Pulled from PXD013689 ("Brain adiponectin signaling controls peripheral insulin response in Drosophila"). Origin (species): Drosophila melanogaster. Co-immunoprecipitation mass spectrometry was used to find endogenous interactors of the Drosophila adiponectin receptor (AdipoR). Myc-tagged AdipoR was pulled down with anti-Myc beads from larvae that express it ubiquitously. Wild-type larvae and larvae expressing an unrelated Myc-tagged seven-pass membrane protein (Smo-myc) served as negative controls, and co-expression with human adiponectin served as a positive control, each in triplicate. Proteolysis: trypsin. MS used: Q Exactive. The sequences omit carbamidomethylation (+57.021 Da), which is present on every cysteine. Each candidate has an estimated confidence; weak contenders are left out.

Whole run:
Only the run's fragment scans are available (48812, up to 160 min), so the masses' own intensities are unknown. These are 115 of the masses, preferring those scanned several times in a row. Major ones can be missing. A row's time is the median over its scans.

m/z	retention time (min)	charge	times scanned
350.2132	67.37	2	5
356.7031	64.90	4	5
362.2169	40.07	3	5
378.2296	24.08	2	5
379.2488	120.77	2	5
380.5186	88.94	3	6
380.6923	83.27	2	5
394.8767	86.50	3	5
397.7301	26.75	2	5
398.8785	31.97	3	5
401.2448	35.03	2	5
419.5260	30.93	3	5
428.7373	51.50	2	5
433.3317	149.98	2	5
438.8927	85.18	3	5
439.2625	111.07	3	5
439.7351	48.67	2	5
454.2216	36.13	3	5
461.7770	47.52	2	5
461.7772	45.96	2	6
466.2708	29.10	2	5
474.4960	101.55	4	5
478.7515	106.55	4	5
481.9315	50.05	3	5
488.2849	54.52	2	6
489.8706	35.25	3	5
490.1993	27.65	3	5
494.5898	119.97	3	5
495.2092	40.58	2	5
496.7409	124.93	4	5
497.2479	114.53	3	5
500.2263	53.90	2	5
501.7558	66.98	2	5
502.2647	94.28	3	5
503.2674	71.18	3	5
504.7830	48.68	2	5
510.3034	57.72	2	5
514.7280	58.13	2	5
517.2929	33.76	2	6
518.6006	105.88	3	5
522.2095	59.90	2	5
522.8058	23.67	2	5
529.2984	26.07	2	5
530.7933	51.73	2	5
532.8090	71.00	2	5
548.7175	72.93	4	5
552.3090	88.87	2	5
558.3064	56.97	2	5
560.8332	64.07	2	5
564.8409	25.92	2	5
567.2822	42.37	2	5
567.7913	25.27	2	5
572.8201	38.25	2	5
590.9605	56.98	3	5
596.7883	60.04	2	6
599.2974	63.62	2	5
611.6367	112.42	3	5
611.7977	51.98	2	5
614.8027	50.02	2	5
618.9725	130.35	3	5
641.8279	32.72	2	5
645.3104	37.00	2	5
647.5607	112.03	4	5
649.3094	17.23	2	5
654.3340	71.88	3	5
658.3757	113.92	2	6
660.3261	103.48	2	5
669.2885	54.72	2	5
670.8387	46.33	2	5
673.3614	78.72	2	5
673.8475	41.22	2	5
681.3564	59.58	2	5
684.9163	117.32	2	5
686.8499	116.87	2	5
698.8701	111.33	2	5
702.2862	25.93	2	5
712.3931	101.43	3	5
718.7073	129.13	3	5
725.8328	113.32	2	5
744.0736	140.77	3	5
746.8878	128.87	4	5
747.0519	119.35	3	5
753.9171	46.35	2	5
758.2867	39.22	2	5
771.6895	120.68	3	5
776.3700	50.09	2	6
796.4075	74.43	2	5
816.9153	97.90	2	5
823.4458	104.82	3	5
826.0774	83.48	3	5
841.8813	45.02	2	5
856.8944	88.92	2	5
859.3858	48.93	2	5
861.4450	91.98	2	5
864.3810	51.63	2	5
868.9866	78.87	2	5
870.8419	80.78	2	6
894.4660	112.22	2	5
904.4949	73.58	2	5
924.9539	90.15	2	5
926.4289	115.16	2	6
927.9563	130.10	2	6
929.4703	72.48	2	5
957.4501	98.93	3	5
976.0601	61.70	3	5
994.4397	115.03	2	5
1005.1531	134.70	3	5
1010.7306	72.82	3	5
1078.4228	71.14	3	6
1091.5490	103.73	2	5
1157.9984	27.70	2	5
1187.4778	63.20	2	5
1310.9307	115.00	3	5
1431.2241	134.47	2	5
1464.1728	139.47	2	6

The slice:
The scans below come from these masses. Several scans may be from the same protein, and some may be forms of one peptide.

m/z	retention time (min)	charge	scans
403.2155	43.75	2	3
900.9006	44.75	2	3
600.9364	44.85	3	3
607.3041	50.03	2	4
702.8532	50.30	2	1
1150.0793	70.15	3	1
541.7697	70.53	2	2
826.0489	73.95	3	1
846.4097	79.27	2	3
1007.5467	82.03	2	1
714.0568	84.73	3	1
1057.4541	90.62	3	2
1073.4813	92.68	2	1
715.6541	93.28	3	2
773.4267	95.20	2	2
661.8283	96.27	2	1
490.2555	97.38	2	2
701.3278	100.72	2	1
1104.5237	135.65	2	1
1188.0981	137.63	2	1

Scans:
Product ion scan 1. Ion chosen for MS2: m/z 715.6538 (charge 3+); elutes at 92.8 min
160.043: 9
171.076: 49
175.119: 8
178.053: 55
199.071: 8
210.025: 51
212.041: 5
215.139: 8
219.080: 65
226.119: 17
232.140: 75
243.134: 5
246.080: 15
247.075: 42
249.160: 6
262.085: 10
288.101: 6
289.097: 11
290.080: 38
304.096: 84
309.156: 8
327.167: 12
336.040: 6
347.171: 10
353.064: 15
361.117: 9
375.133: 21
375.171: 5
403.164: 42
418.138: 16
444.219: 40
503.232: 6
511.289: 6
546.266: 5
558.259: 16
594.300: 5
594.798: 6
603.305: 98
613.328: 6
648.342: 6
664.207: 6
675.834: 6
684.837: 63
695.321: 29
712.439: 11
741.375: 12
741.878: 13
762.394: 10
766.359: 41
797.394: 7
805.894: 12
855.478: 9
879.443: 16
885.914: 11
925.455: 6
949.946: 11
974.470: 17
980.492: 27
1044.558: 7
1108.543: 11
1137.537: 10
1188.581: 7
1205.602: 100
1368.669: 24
Putative peptide: DMGACEIYPQTIAHNPN(+0.98)GR (secure, 99%)
Fragment matches: 175.119 (y1+); 232.140 (y2+); 347.171 (y3+); 444.219 (y4+); 558.259 (y5+); 695.321 (y6+); 766.359 (y7+); 879.443 (y8+); 980.492 (y9+); 1108.543 (y10+); 1205.602 (y11+); 603.305 (y11++); 1368.669 (y12+); 684.837 (y12++); 741.375 (y13++); 805.894 (y14++); 885.914 (y15++); 949.946 (y17++); 247.075 (b2+); 304.096 (b3+); 375.133 (b4+); 664.207 (b6+); 375.171 (y7-NH3++); 546.266 (y10-NH3++); 1188.581 (y11-NH3+); 594.300 (y11-H2O++); 675.834 (y12-H2O++); 797.394 (y14-NH3++); 219.080 (a2+); 215.139 (int. TI); 226.119 (int. PQ); 243.134 (int. EI); 262.085 (int. CE-CO); 289.097 (int. GAC); 290.080 (int. CE); 309.156 (int. PQT-H2O); 327.167 (int. PQT); 361.117 (int. ACE); 403.164 (int. CEI); 418.138 (int. GACE); 511.289 (int. PQTIA); 648.342 (int. PQTIAH); 594.798 (y11-H2O++ iso1); 741.878 (y13++ iso1)

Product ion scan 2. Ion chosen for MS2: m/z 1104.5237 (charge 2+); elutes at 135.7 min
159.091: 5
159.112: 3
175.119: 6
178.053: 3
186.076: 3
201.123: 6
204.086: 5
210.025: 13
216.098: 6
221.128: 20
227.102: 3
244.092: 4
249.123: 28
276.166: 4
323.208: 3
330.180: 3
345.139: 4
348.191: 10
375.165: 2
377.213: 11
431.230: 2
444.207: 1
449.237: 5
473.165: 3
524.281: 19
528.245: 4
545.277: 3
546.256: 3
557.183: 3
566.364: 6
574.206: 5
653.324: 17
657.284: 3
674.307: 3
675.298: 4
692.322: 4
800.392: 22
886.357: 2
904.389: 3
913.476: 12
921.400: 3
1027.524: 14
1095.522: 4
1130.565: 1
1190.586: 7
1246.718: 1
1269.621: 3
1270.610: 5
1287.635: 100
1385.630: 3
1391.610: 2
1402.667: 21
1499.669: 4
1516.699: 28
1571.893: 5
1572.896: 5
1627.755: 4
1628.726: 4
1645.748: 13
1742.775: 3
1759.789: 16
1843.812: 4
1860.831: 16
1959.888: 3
Putative peptide: TFVTNENDPYNLFEFTTR (probable, 90%)
Fragment matches: 175.119 (y1+); 276.166 (y2+); 377.213 (y3+); 524.281 (y4+); 653.324 (y5+); 800.392 (y6+); 913.476 (y7+); 1027.524 (y8+); 1190.586 (y9+); 1287.635 (y10+); 1402.667 (y11+); 1516.699 (y12+); 1645.748 (y13+); 1759.789 (y14+); 1860.831 (y15+); 1959.888 (y16+); 249.123 (b2+); 348.191 (b3+); 449.237 (b4+); 692.322 (b6+); 921.400 (b8+); 1269.621 (y10-H2O+); 1270.610 (y10-NH3+); 1385.630 (y11-NH3+); 1499.669 (y12-NH3+); 1628.726 (y13-NH3+); 1742.775 (y14-NH3+); 1843.812 (y15-NH3+); 330.180 (b3-H2O+); 431.230 (b4-H2O+); 545.277 (b5-H2O+); 546.256 (b5-NH3+); 674.307 (b6-H2O+); 675.298 (b6-NH3+); 1391.610 (b12-NH3+); 221.128 (a2+); 201.123 (int. VT); 216.098 (int. TN); 244.092 (int. NE); 345.139 (int. TNE); 375.165 (int. PYN); 444.207 (int. VTNE); 473.165 (int. NEND)

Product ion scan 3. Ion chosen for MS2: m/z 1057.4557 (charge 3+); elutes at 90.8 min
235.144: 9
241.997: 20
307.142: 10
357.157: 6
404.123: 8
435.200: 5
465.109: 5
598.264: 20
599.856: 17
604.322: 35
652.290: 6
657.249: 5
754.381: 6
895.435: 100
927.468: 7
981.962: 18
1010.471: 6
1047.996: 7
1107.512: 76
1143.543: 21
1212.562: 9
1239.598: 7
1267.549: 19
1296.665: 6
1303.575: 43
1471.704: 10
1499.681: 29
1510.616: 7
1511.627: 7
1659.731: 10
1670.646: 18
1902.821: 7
Putative peptide: VYGQRPPESECPVCDQCPDPSLYQCK selected as M+1 (secure, 99%)
Fragment matches: 307.142 (y2+); 435.200 (y3+); 598.264 (y4+); 895.435 (y7+); 1010.471 (y8+); 1107.512 (y9+); 1267.549 (y10+); 1510.616 (y12+); 1670.646 (y13+); 604.322 (b5+); 927.468 (b8+); 1143.543 (b10+); 1303.575 (b11+); 652.290 (b11++); 1499.681 (b13+); 1659.731 (b14+); 1902.821 (b16+); 235.144 (a2+); 1471.704 (a13+); 357.157 (int. CPV); 404.123 (int. CDQ); 1511.627 (y12+ iso1)

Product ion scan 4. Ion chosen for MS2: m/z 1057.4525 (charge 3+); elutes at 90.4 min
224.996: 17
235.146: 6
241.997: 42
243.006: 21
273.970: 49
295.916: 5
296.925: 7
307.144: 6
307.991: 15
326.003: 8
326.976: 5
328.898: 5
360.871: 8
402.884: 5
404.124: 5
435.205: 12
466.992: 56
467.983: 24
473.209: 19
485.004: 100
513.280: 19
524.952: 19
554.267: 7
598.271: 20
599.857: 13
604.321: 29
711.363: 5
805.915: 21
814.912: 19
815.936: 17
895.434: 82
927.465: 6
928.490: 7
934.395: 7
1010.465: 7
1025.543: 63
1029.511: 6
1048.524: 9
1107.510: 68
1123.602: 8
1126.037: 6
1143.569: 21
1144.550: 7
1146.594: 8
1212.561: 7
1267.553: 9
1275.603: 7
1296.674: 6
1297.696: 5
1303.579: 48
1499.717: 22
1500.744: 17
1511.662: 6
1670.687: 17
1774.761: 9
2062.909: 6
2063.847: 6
Putative peptide: VYGQRPPESECPVCDQCPDPSLYQCK selected as M+1 (probable, 85%) or VYGQRPPESECPVCDQ(+0.98)CPDPSLYQCK (outside chance, 10%)
Fragment matches (first sequence): 307.144 (y2+); 435.205 (y3+); 598.271 (y4+); 711.363 (y5+); 895.434 (y7+); 1010.465 (y8+); 1107.510 (y9+); 554.267 (y9++); 1267.553 (y10+); 1670.687 (y13+); 604.321 (b5+); 927.465 (b8+); 1303.579 (b11+); 1499.717 (b13+); 1774.761 (b15+); 235.146 (a2+); 404.124 (int. CDQ)

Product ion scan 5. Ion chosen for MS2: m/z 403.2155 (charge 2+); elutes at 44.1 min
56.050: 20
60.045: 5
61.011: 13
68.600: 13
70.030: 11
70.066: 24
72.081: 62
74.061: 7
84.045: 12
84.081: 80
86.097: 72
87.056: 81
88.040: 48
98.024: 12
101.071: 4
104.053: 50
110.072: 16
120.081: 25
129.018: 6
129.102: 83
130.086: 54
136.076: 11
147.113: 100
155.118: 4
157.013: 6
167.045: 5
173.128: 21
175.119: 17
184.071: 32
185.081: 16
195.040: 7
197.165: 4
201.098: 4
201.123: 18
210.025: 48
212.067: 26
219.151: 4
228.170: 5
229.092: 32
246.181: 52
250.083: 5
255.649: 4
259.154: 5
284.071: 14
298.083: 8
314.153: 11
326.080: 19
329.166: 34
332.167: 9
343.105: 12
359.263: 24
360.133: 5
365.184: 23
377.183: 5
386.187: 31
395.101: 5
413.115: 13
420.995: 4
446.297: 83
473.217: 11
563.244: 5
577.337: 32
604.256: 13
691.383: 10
Putative peptide: NNMSLVK (secure, 99%)
Fragment matches: 147.113 (y1+); 246.181 (y2+); 359.263 (y3+); 446.297 (y4+); 577.337 (y5+); 691.383 (y6+); 229.092 (b2+); 360.133 (b3+); 129.102 (y1-H2O+); 130.086 (y1-NH3+); 228.170 (y2-H2O+); 212.067 (b2-NH3+); 343.105 (b3-NH3+); 87.056 (a1+); 201.098 (a2+); 173.128 (int. SL-CO); 201.123 (int. SL); 60.045 (Imm-S); 72.081 (Imm-V); 84.081 (Imm-K-NH3); 86.097 (Imm-L/I); 104.053 (Imm-M)

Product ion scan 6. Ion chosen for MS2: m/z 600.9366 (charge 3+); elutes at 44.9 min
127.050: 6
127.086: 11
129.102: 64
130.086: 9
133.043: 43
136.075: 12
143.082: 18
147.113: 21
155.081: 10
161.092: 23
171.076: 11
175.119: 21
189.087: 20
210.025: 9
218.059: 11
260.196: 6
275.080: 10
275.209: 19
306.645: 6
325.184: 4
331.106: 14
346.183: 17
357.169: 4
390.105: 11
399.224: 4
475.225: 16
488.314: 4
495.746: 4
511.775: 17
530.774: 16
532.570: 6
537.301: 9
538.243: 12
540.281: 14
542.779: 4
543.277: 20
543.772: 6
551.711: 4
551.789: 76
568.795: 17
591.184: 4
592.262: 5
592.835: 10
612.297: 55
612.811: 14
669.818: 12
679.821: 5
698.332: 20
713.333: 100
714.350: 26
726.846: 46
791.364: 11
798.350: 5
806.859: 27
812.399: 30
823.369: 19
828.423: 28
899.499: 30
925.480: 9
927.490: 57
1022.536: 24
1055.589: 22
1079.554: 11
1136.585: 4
Putative peptide: STCGGDSGGPLVTHEGNR (secure, 99%)
Fragment matches: 175.119 (y1+); 346.183 (y3+); 475.225 (y4+); 306.645 (y5++); 713.333 (y6+); 357.169 (y6++); 812.399 (y7+); 925.480 (y8+); 1022.536 (y9+); 511.775 (y9++); 1079.554 (y10+); 540.281 (y10++); 1136.585 (y11+); 568.795 (y11++); 669.818 (y13++); 698.332 (y14++); 726.846 (y15++); 806.859 (y16++); 538.243 (y16+++); 189.087 (b2+); 798.350 (y16-NH3++); 171.076 (b2-H2O+); 331.106 (b3-H2O+); 161.092 (a2+); 275.080 (int. CGG); 325.184 (int. GGPL); 390.105 (int. CGGD); 133.043 (Imm-C(cam))

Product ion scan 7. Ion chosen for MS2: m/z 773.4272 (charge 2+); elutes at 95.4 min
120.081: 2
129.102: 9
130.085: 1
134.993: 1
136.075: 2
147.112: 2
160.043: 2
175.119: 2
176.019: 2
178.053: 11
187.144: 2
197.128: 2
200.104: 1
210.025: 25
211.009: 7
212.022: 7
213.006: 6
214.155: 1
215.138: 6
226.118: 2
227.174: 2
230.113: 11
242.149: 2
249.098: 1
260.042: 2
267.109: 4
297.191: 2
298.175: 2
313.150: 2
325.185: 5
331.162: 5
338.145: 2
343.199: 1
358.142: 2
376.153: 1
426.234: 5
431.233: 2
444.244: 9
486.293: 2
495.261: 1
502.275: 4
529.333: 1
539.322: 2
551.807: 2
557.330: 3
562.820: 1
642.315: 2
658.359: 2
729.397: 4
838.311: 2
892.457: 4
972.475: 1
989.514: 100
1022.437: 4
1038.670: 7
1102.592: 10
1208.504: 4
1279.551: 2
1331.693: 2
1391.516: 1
Putative peptide: ITTQLPYAGVAAANR (probable, 90%)
Fragment matches: 175.119 (y1+); 431.233 (y4+); 502.275 (y5+); 658.359 (y7+); 729.397 (y8+); 892.457 (y9+); 989.514 (y10+); 495.261 (y10++); 1102.592 (y11+); 551.807 (y11++); 1331.693 (y13+); 215.138 (b2+); 444.244 (b4+); 557.330 (b5+); 972.475 (y10-NH3+); 197.128 (b2-H2O+); 298.175 (b3-H2O+); 426.234 (b4-H2O+); 539.322 (b5-H2O+); 187.144 (a2+); 529.333 (a5+); 214.155 (int. QL-CO); 230.113 (int. TQ); 242.149 (int. QL); 313.150 (int. TTQ-H2O); 325.185 (int. TQL-H2O); 331.162 (int. TTQ); 343.199 (int. TQL); 136.075 (Imm-Y)

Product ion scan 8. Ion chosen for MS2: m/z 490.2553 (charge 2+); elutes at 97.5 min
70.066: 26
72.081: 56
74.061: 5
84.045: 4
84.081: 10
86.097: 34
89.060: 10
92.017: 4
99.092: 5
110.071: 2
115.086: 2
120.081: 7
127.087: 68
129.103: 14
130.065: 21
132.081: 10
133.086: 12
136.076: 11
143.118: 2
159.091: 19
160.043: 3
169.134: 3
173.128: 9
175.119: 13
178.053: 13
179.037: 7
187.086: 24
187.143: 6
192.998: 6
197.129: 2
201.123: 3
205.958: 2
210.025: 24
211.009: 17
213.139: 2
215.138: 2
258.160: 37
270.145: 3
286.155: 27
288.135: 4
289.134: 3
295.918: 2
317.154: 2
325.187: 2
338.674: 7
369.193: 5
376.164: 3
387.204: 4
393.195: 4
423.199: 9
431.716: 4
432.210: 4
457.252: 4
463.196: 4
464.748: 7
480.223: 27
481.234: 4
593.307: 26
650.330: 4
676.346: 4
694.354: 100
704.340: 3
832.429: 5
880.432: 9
Putative peptide: VWTISSMR (secure, 99%)
Fragment matches: 175.119 (y1+); 393.195 (y3+); 480.223 (y4+); 593.307 (y5+); 694.354 (y6+); 880.432 (y7+); 286.155 (b2+); 387.204 (b3+); 289.134 (y2-NH3+); 376.164 (y3-NH3+); 463.196 (y4-NH3+); 676.346 (y6-H2O+); 338.674 (y6-H2O++); 431.716 (y7-H2O++); 432.210 (y7-NH3++); 369.193 (b3-H2O+); 258.160 (a2+); 173.128 (int. IS-CO); 187.143 (int. TI-CO); 197.129 (int. TI-H2O); 201.123 (int. IS); 215.138 (int. TI); 288.135 (int. WT); 72.081 (Imm-V); 74.061 (Imm-T); 86.097 (Imm-L/I); 159.091 (Imm-W)

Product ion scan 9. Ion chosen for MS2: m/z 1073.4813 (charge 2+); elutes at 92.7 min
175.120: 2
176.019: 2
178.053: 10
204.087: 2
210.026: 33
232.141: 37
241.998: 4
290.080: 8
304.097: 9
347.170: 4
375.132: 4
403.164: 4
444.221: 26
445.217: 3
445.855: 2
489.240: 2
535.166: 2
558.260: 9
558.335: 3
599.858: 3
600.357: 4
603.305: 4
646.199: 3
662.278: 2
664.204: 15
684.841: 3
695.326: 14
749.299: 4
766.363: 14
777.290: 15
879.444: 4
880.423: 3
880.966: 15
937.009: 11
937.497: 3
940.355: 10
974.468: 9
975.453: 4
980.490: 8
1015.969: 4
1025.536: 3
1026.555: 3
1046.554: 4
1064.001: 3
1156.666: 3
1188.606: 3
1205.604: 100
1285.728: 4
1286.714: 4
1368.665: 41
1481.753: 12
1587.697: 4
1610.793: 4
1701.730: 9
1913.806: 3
Putative peptide: DMGACEIYPQTIAHNPN(+0.98)GR selected as M+1 (probable, 90%)
Fragment matches: 175.120 (y1+); 232.141 (y2+); 347.170 (y3+); 444.221 (y4+); 558.260 (y5+); 695.326 (y6+); 766.363 (y7+); 879.444 (y8+); 980.490 (y9+); 1205.604 (y11+); 603.305 (y11++); 1368.665 (y12+); 684.841 (y12++); 1481.753 (y13+); 1610.793 (y14+); 304.097 (b3+); 375.132 (b4+); 535.166 (b5+); 664.204 (b6+); 777.290 (b7+); 940.355 (b8+); 1587.697 (b14+); 1701.730 (b15+); 1913.806 (b17+); 646.199 (b6-H2O+); 749.299 (a7+); 290.080 (int. CE); 403.164 (int. CEI)

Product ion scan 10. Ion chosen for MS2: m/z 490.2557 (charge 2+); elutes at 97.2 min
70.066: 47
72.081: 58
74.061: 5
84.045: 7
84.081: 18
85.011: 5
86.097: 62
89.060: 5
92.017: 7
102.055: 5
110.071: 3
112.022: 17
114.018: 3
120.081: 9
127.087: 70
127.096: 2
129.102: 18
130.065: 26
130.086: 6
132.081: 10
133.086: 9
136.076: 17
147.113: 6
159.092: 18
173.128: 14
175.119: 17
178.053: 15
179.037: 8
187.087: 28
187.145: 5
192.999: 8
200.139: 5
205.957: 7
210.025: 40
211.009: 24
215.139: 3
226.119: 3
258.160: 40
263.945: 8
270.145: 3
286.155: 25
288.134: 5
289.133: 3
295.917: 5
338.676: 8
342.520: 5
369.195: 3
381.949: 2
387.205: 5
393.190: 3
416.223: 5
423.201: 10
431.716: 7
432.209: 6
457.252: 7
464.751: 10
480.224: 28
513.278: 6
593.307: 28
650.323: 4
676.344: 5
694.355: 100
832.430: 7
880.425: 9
The same precursor as scan 8 and at about the same time. Recurring here: scan 8's b2+, b3+, y1+, y3+, y4+, y5+ and y6+.
Putative peptide: VWTISSMR (secure, 99%)
Fragment matches: 175.119 (y1+); 393.190 (y3+); 480.224 (y4+); 593.307 (y5+); 694.355 (y6+); 286.155 (b2+); 387.205 (b3+); 289.133 (y2-NH3+); 676.344 (y6-H2O+); 338.676 (y6-H2O++); 431.716 (y7-H2O++); 432.209 (y7-NH3++); 369.195 (b3-H2O+); 258.160 (a2+); 187.145 (int. TI-CO); 215.139 (int. TI); 288.134 (int. WT); 72.081 (Imm-V); 74.061 (Imm-T); 86.097 (Imm-L/I); 159.092 (Imm-W)

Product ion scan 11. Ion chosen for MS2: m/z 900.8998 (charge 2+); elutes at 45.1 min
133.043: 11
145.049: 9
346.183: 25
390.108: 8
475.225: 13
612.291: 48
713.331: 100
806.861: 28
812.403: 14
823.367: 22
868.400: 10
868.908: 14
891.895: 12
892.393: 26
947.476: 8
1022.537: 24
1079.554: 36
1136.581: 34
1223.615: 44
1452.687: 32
The same neutral mass as scan 6, in a different charge state and at about the same time. Shared peaks include that scan's y3+, y4+, y6+, y7+, y9+, y10+, y11+ and y16++.
Putative peptide: STCGGDSGGPLVTHEGNR (secure, 99%)
Fragment matches: 346.183 (y3+); 475.225 (y4+); 612.291 (y5+); 713.331 (y6+); 812.403 (y7+); 1022.537 (y9+); 1079.554 (y10+); 1136.581 (y11+); 1223.615 (y12+); 1452.687 (y15+); 806.861 (y16++); 891.895 (parent-H2O++); 892.393 (parent-NH3++); 390.108 (int. CGGD); 133.043 (Imm-C(cam))

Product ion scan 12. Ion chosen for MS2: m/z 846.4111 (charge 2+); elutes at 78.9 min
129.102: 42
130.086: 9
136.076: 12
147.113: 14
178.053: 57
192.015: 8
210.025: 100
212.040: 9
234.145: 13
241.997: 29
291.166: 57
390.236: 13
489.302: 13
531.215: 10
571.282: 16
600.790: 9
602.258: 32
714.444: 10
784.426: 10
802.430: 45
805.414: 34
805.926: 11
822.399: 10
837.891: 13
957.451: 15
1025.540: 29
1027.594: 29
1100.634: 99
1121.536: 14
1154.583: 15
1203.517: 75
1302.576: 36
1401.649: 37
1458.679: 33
Putative peptide: VGREEPAMSMDVVGSK (secure, 99%)
Fragment matches: 147.113 (y1+); 234.145 (y2+); 291.166 (y3+); 390.236 (y4+); 489.302 (y5+); 822.399 (y8+); 1121.536 (y11+); 571.282 (b5+); 957.451 (b9+); 1203.517 (b11+); 602.258 (b11++); 1302.576 (b12+); 1401.649 (b13+); 1458.679 (b14+); 130.086 (y1-NH3+); 129.102 (a2+); 837.891 (parent-NH3++)

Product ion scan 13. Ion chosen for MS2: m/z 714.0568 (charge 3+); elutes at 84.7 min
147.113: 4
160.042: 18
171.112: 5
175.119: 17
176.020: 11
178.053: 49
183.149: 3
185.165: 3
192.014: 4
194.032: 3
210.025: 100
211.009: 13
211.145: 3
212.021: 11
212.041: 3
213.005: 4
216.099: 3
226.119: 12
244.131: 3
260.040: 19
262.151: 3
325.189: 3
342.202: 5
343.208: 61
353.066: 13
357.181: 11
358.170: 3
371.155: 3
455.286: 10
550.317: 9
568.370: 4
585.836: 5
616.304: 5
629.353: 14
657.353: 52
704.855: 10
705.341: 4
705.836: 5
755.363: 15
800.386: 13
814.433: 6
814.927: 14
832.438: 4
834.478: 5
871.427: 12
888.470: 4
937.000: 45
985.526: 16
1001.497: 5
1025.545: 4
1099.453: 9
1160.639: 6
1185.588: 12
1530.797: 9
Putative peptide: AVPPIARPLPQEASPSADPAR (probable, 90%)
Fragment matches: 175.119 (y1+); 343.208 (y3+); 616.304 (y6+); 357.181 (y7++); 800.386 (y8+); 871.427 (y9+); 888.470 (y17++); 937.000 (y18++); 985.526 (y19++); 657.353 (y19+++); 171.112 (b2+); 371.155 (int. PSAD)

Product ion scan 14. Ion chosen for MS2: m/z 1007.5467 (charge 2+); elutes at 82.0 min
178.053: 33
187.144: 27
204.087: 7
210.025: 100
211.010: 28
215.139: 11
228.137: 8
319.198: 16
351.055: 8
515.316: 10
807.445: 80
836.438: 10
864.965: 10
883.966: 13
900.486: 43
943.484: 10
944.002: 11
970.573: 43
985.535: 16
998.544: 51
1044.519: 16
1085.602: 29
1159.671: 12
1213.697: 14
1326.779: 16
Putative peptide: TIADGTEIKDGERLPVATK (secure, 99%)
Fragment matches: 319.198 (y3+); 515.316 (y5+); 970.573 (y9+); 1085.602 (y10+); 1213.697 (y11+); 1326.779 (y12+); 807.445 (y15++); 864.965 (y16++); 900.486 (y17++); 215.139 (b2+); 1044.519 (b10+); 883.966 (b17++); 187.144 (a2+); 998.544 (parent-H2O++)

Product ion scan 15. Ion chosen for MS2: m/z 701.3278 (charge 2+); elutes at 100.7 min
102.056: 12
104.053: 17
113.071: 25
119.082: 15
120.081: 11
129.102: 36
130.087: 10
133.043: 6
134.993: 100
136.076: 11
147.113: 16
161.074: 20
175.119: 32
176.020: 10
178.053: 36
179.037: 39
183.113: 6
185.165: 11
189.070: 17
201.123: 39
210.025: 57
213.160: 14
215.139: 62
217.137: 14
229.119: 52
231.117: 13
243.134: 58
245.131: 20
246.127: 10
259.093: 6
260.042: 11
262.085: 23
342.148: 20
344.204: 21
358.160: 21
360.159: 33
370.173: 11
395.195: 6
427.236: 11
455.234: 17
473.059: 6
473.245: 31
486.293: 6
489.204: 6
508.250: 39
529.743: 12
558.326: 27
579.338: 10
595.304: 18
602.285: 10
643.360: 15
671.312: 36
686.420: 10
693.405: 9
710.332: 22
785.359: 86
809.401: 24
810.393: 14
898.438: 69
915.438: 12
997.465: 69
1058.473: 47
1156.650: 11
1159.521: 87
Putative peptide: LETCLNYGFER (secure, 99%)
Fragment matches: 175.119 (y1+); 508.250 (y4+); 671.312 (y5+); 785.359 (y6+); 898.438 (y7+); 1058.473 (y8+); 529.743 (y8++); 1159.521 (y9+); 243.134 (b2+); 215.139 (a2+); 102.056 (Imm-E); 120.081 (Imm-F); 133.043 (Imm-C(cam)); 136.076 (Imm-Y)

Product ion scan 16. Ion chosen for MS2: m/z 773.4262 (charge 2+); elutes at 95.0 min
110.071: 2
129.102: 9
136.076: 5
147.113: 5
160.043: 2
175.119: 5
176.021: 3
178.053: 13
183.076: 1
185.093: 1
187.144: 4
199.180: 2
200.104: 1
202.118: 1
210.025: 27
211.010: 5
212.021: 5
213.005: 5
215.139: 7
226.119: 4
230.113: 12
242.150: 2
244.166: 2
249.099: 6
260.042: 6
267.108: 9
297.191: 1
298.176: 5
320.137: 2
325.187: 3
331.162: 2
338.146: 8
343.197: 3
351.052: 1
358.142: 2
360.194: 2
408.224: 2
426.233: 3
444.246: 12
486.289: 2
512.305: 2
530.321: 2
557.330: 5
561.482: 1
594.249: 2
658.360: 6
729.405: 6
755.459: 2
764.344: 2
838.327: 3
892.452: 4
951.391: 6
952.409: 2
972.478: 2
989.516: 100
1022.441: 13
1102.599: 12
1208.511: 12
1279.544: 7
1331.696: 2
Same precursor as scan 7 and at about the same time. Shared peaks include scan 7's b5+, y1+, y7+, y8+, y9+, y10+, y11+ and y13+.
Putative peptide: ITTQLPYAGVAAANR (secure, 99%)
Fragment matches: 175.119 (y1+); 360.194 (y3+); 658.360 (y7+); 729.405 (y8+); 892.452 (y9+); 989.516 (y10+); 1102.599 (y11+); 1331.696 (y13+); 215.139 (b2+); 444.246 (b4+); 557.330 (b5+); 972.478 (y10-NH3+); 298.176 (b3-H2O+); 426.233 (b4-H2O+); 187.144 (a2+); 202.118 (int. TQ-CO); 230.113 (int. TQ); 242.150 (int. QL); 325.187 (int. TQL-H2O); 331.162 (int. TTQ); 343.197 (int. TQL); 136.076 (Imm-Y)
Probably co-isolated: EHAWALEDCVCR [z=2] - 267.108 (b2+); 338.146 (b3+); 594.249 (y4+); 952.409 (b8+); 1022.441 (y8+); 1208.511 (y9+)

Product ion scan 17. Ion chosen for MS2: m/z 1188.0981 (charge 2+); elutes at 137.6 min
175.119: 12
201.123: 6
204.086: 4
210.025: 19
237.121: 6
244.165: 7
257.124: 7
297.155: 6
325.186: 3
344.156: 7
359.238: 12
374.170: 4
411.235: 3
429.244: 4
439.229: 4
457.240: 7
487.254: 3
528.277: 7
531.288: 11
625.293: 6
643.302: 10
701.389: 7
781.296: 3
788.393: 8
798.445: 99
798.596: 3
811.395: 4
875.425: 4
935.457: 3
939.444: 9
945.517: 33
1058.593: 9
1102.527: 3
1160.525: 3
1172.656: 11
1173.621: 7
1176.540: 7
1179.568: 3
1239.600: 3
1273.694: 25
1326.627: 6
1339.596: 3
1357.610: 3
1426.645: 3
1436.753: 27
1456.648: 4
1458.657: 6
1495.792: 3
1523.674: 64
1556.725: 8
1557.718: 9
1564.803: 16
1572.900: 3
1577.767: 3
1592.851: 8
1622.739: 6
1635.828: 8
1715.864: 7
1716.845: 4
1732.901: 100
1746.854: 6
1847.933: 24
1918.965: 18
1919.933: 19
Putative peptide: AGQSLADPAQYTNLFPGLGDALR (secure, 99%)
Fragment matches: 175.119 (y1+); 359.238 (y3+); 531.288 (y5+); 701.389 (y7+); 798.445 (y8+); 945.517 (y9+); 1058.593 (y10+); 1172.656 (y11+); 1273.694 (y12+); 1436.753 (y13+); 1564.803 (y14+); 1635.828 (y15+); 1732.901 (y16+); 1847.933 (y17+); 1918.965 (y18+); 257.124 (b3+); 344.156 (b4+); 457.240 (b5+); 528.277 (b6+); 643.302 (b7+); 811.395 (b9+); 939.444 (b10+); 1102.527 (b11+); 1577.767 (b15+); 1715.864 (y16-NH3+); 439.229 (b5-H2O+); 625.293 (b7-H2O+); 429.244 (a5+); 201.123 (int. SL); 297.155 (int. PAQ); 325.186 (int. PGLG)

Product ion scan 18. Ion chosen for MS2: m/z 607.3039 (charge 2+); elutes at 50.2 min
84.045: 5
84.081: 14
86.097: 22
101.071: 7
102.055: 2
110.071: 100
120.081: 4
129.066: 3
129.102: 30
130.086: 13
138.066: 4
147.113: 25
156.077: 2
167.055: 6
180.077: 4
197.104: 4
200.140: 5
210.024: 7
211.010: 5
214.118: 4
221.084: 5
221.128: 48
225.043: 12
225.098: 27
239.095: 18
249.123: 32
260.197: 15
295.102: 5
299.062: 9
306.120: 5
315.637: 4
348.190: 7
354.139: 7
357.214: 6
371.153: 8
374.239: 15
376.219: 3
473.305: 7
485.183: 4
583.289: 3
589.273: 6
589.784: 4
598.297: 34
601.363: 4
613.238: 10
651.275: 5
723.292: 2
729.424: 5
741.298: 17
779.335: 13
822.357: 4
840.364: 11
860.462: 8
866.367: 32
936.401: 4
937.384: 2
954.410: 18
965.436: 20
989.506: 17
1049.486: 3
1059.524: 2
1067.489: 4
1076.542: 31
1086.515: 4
Putative peptide: HSEMQQVNLK (secure, 99%)
Fragment matches: 147.113 (y1+); 260.197 (y2+); 374.239 (y3+); 473.305 (y4+); 601.363 (y5+); 729.424 (y6+); 860.462 (y7+); 989.506 (y8+); 1076.542 (y9+); 225.098 (b2+); 354.139 (b3+); 485.183 (b4+); 613.238 (b5+); 741.298 (b6+); 371.153 (b6++); 840.364 (b7+); 954.410 (b8+); 1067.489 (b9+); 129.102 (y1-H2O+); 130.086 (y1-NH3+); 357.214 (y3-NH3+); 1059.524 (y9-NH3+); 723.292 (b6-H2O+); 822.357 (b7-H2O+); 936.401 (b8-H2O+); 937.384 (b8-NH3+); 1049.486 (b9-H2O+); 197.104 (a2+); 598.297 (parent-H2O++); 214.118 (int. VN); 84.045 (Imm-E-H2O); 84.081 (Imm-K-NH3); 86.097 (Imm-L/I); 101.071 (Imm-Q); 102.055 (Imm-E); 110.071 (Imm-H)

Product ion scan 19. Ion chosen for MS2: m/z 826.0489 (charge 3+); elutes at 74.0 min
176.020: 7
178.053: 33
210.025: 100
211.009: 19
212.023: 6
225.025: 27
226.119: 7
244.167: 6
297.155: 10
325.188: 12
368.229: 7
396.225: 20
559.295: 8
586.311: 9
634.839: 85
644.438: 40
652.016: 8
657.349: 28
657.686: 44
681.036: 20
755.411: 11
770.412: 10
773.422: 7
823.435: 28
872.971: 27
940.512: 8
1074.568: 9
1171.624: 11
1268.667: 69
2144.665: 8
Putative peptide: no reliable match

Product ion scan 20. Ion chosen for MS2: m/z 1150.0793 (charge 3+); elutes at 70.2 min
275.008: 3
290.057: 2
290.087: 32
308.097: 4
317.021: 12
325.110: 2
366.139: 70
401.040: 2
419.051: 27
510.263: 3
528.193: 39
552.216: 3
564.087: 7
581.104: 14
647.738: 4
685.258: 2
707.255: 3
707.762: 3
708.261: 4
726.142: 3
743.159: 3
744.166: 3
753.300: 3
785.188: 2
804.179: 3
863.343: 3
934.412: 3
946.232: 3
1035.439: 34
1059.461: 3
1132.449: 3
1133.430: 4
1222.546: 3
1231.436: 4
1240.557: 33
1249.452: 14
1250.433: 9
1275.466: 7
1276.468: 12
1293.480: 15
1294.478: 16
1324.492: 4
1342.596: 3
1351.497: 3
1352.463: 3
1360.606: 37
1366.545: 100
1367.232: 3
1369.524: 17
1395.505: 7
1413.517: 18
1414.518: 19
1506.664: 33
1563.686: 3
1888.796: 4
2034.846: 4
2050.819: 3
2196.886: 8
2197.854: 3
Putative peptide: no peptide assigned

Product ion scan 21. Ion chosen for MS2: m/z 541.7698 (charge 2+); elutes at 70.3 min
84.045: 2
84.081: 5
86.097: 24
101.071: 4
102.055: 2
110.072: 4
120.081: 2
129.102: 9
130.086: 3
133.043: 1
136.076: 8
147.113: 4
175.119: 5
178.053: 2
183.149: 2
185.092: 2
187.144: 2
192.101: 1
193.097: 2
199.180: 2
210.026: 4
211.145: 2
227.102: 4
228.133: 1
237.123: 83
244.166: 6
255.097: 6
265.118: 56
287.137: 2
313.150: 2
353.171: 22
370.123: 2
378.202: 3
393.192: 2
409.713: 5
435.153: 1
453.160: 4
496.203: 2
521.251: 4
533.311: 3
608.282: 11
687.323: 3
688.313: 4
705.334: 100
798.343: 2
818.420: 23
Putative peptide: TYLPSQMSR (secure, 99%)
Fragment matches: 175.119 (y1+); 393.192 (y3+); 521.251 (y4+); 608.282 (y5+); 705.334 (y6+); 353.171 (y6++); 818.420 (y7+); 409.713 (y7++); 265.118 (b2+); 378.202 (b3+); 687.323 (y6-H2O+); 688.313 (y6-NH3+); 237.123 (a2+); 183.149 (int. LP-CO); 185.092 (int. PS); 211.145 (int. LP); 313.150 (int. PSQ); 84.045 (Imm-Q-NH3); 86.097 (Imm-L/I); 101.071 (Imm-Q); 136.076 (Imm-Y)

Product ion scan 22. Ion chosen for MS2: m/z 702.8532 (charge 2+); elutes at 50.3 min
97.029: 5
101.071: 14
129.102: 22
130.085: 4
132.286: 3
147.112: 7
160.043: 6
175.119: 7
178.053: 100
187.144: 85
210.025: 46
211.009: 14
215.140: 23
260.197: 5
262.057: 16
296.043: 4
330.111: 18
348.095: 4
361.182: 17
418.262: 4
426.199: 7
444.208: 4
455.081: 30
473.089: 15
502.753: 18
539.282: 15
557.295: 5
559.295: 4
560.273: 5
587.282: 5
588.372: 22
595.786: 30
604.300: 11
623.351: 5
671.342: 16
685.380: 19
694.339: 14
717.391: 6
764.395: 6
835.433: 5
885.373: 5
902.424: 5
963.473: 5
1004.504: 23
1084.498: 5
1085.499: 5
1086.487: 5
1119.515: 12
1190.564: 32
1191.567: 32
Relative to scan 14, the neutral mass is about 609.39 Da lighter. Recurring here: that scan's b2+. Shifted by that mass, divided by the ion's charge: scan 14's y9+ to 361.182 (y3+ here), y11+ to 604.300 (y5+ here), y12+ to 717.391 (y6+ here), y15++ to 502.753 (y9++ here), y16++ to 560.273 (y10++ here).
Putative peptide: TIADGTEIKDGER (secure, 99%)
Fragment matches: 175.119 (y1+); 361.182 (y3+); 604.300 (y5+); 717.391 (y6+); 1004.504 (y9+); 502.753 (y9++); 1119.515 (y10+); 560.273 (y10++); 1190.564 (y11+); 595.786 (y11++); 215.140 (b2+); 587.282 (y5-NH3+); 187.144 (a2+); 694.339 (parent-NH3++); 1191.567 (y11+ iso1)

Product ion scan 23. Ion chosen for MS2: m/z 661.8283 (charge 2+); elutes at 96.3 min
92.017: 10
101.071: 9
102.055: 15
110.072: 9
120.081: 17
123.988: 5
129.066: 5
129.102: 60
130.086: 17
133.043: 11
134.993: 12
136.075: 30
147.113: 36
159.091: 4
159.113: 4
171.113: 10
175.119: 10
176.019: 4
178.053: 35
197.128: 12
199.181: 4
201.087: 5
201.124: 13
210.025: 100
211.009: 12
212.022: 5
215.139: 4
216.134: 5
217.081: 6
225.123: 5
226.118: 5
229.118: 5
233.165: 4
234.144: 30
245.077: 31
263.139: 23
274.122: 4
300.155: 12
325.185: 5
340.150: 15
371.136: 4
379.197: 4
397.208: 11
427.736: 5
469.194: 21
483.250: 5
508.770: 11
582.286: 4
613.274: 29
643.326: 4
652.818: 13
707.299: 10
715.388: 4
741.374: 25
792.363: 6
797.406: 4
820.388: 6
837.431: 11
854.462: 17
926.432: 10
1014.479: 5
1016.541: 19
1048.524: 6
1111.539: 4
Putative peptide: (-17.03)-QLDELKSEYSK (secure, 99%)
Fragment matches: 147.113 (y1+); 234.144 (y2+); 397.208 (y3+); 613.274 (y5+); 741.374 (y6+); 854.462 (y7+); 427.736 (y7++); 225.123 (b2+); 340.150 (b3+); 469.194 (b4+); 582.286 (b5+); 797.406 (b7+); 926.432 (b8+); 129.102 (y1-H2O+); 130.086 (y1-NH3+); 216.134 (y2-H2O+); 379.197 (y3-H2O+); 837.431 (y7-NH3+); 483.250 (y8-H2O++); 197.128 (a2+); 652.818 (parent-H2O++); 101.071 (Imm-Q); 102.055 (Imm-E); 136.075 (Imm-Y)

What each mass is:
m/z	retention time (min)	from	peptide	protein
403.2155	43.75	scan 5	NNMSLVK	beta'COP
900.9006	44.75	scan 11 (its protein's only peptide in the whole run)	STCGGDSGGPLVTHEGNR	Jon99Fi (rests on one peptide)
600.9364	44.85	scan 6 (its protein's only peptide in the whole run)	STCGGDSGGPLVTHEGNR	Jon99Fi (rests on one peptide)
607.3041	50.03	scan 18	HSEMQQVNLK	beta'COP
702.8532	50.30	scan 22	TIADGTEIKDGER	beta'COP
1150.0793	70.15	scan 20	not assigned	-
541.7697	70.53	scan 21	TYLPSQMSR	beta'COP
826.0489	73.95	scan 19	not assigned	-
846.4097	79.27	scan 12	VGREEPAMSMDVVGSK	beta'COP
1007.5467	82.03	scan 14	TIADGTEIKDGERLPVATK	beta'COP
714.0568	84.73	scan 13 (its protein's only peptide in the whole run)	AVPPIARPLPQEASPSADPAR	Ca-beta (rests on one peptide)
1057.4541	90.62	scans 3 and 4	VYGQRPPESECPVCDQCPDPSLYQCK selected as M+1	RE59052p (Q8IGN3)
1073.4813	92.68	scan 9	DMGACEIYPQTIAHNPN(+0.98)GR selected as M+1	beta'COP
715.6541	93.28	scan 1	DMGACEIYPQTIAHNPN(+0.98)GR	beta'COP
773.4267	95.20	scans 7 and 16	ITTQLPYAGVAAANR	RE59052p (Q8IGN3)
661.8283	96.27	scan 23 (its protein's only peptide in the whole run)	(-17.03)-QLDELKSEYSK	Irk1 (rests on one peptide)
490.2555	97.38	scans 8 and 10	VWTISSMR	beta'COP
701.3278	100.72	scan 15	LETCLNYGFER	beta'COP
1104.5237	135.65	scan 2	TFVTNENDPYNLFEFTTR	RE59052p (Q8IGN3)
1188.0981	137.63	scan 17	AGQSLADPAQYTNLFPGLGDALR	beta'COP

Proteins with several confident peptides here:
- Scans 1, 5, 8, 9, 10, 12, 14, 15, 17, 18, 21 and 22: 10 peptides of Coatomer subunit beta' (beta'COP, O62621). These scans cover residues 263-281, 299-314, 320-367, 683-689, 762-770 and 786-808 of its 914 residues.
- Scans 2, 3, 4, 7 and 16: 3 peptides of RE59052p (CG6867, Q8IGN3). These scans cover residues 640-665, 726-743 and 795-809 of its 949 residues.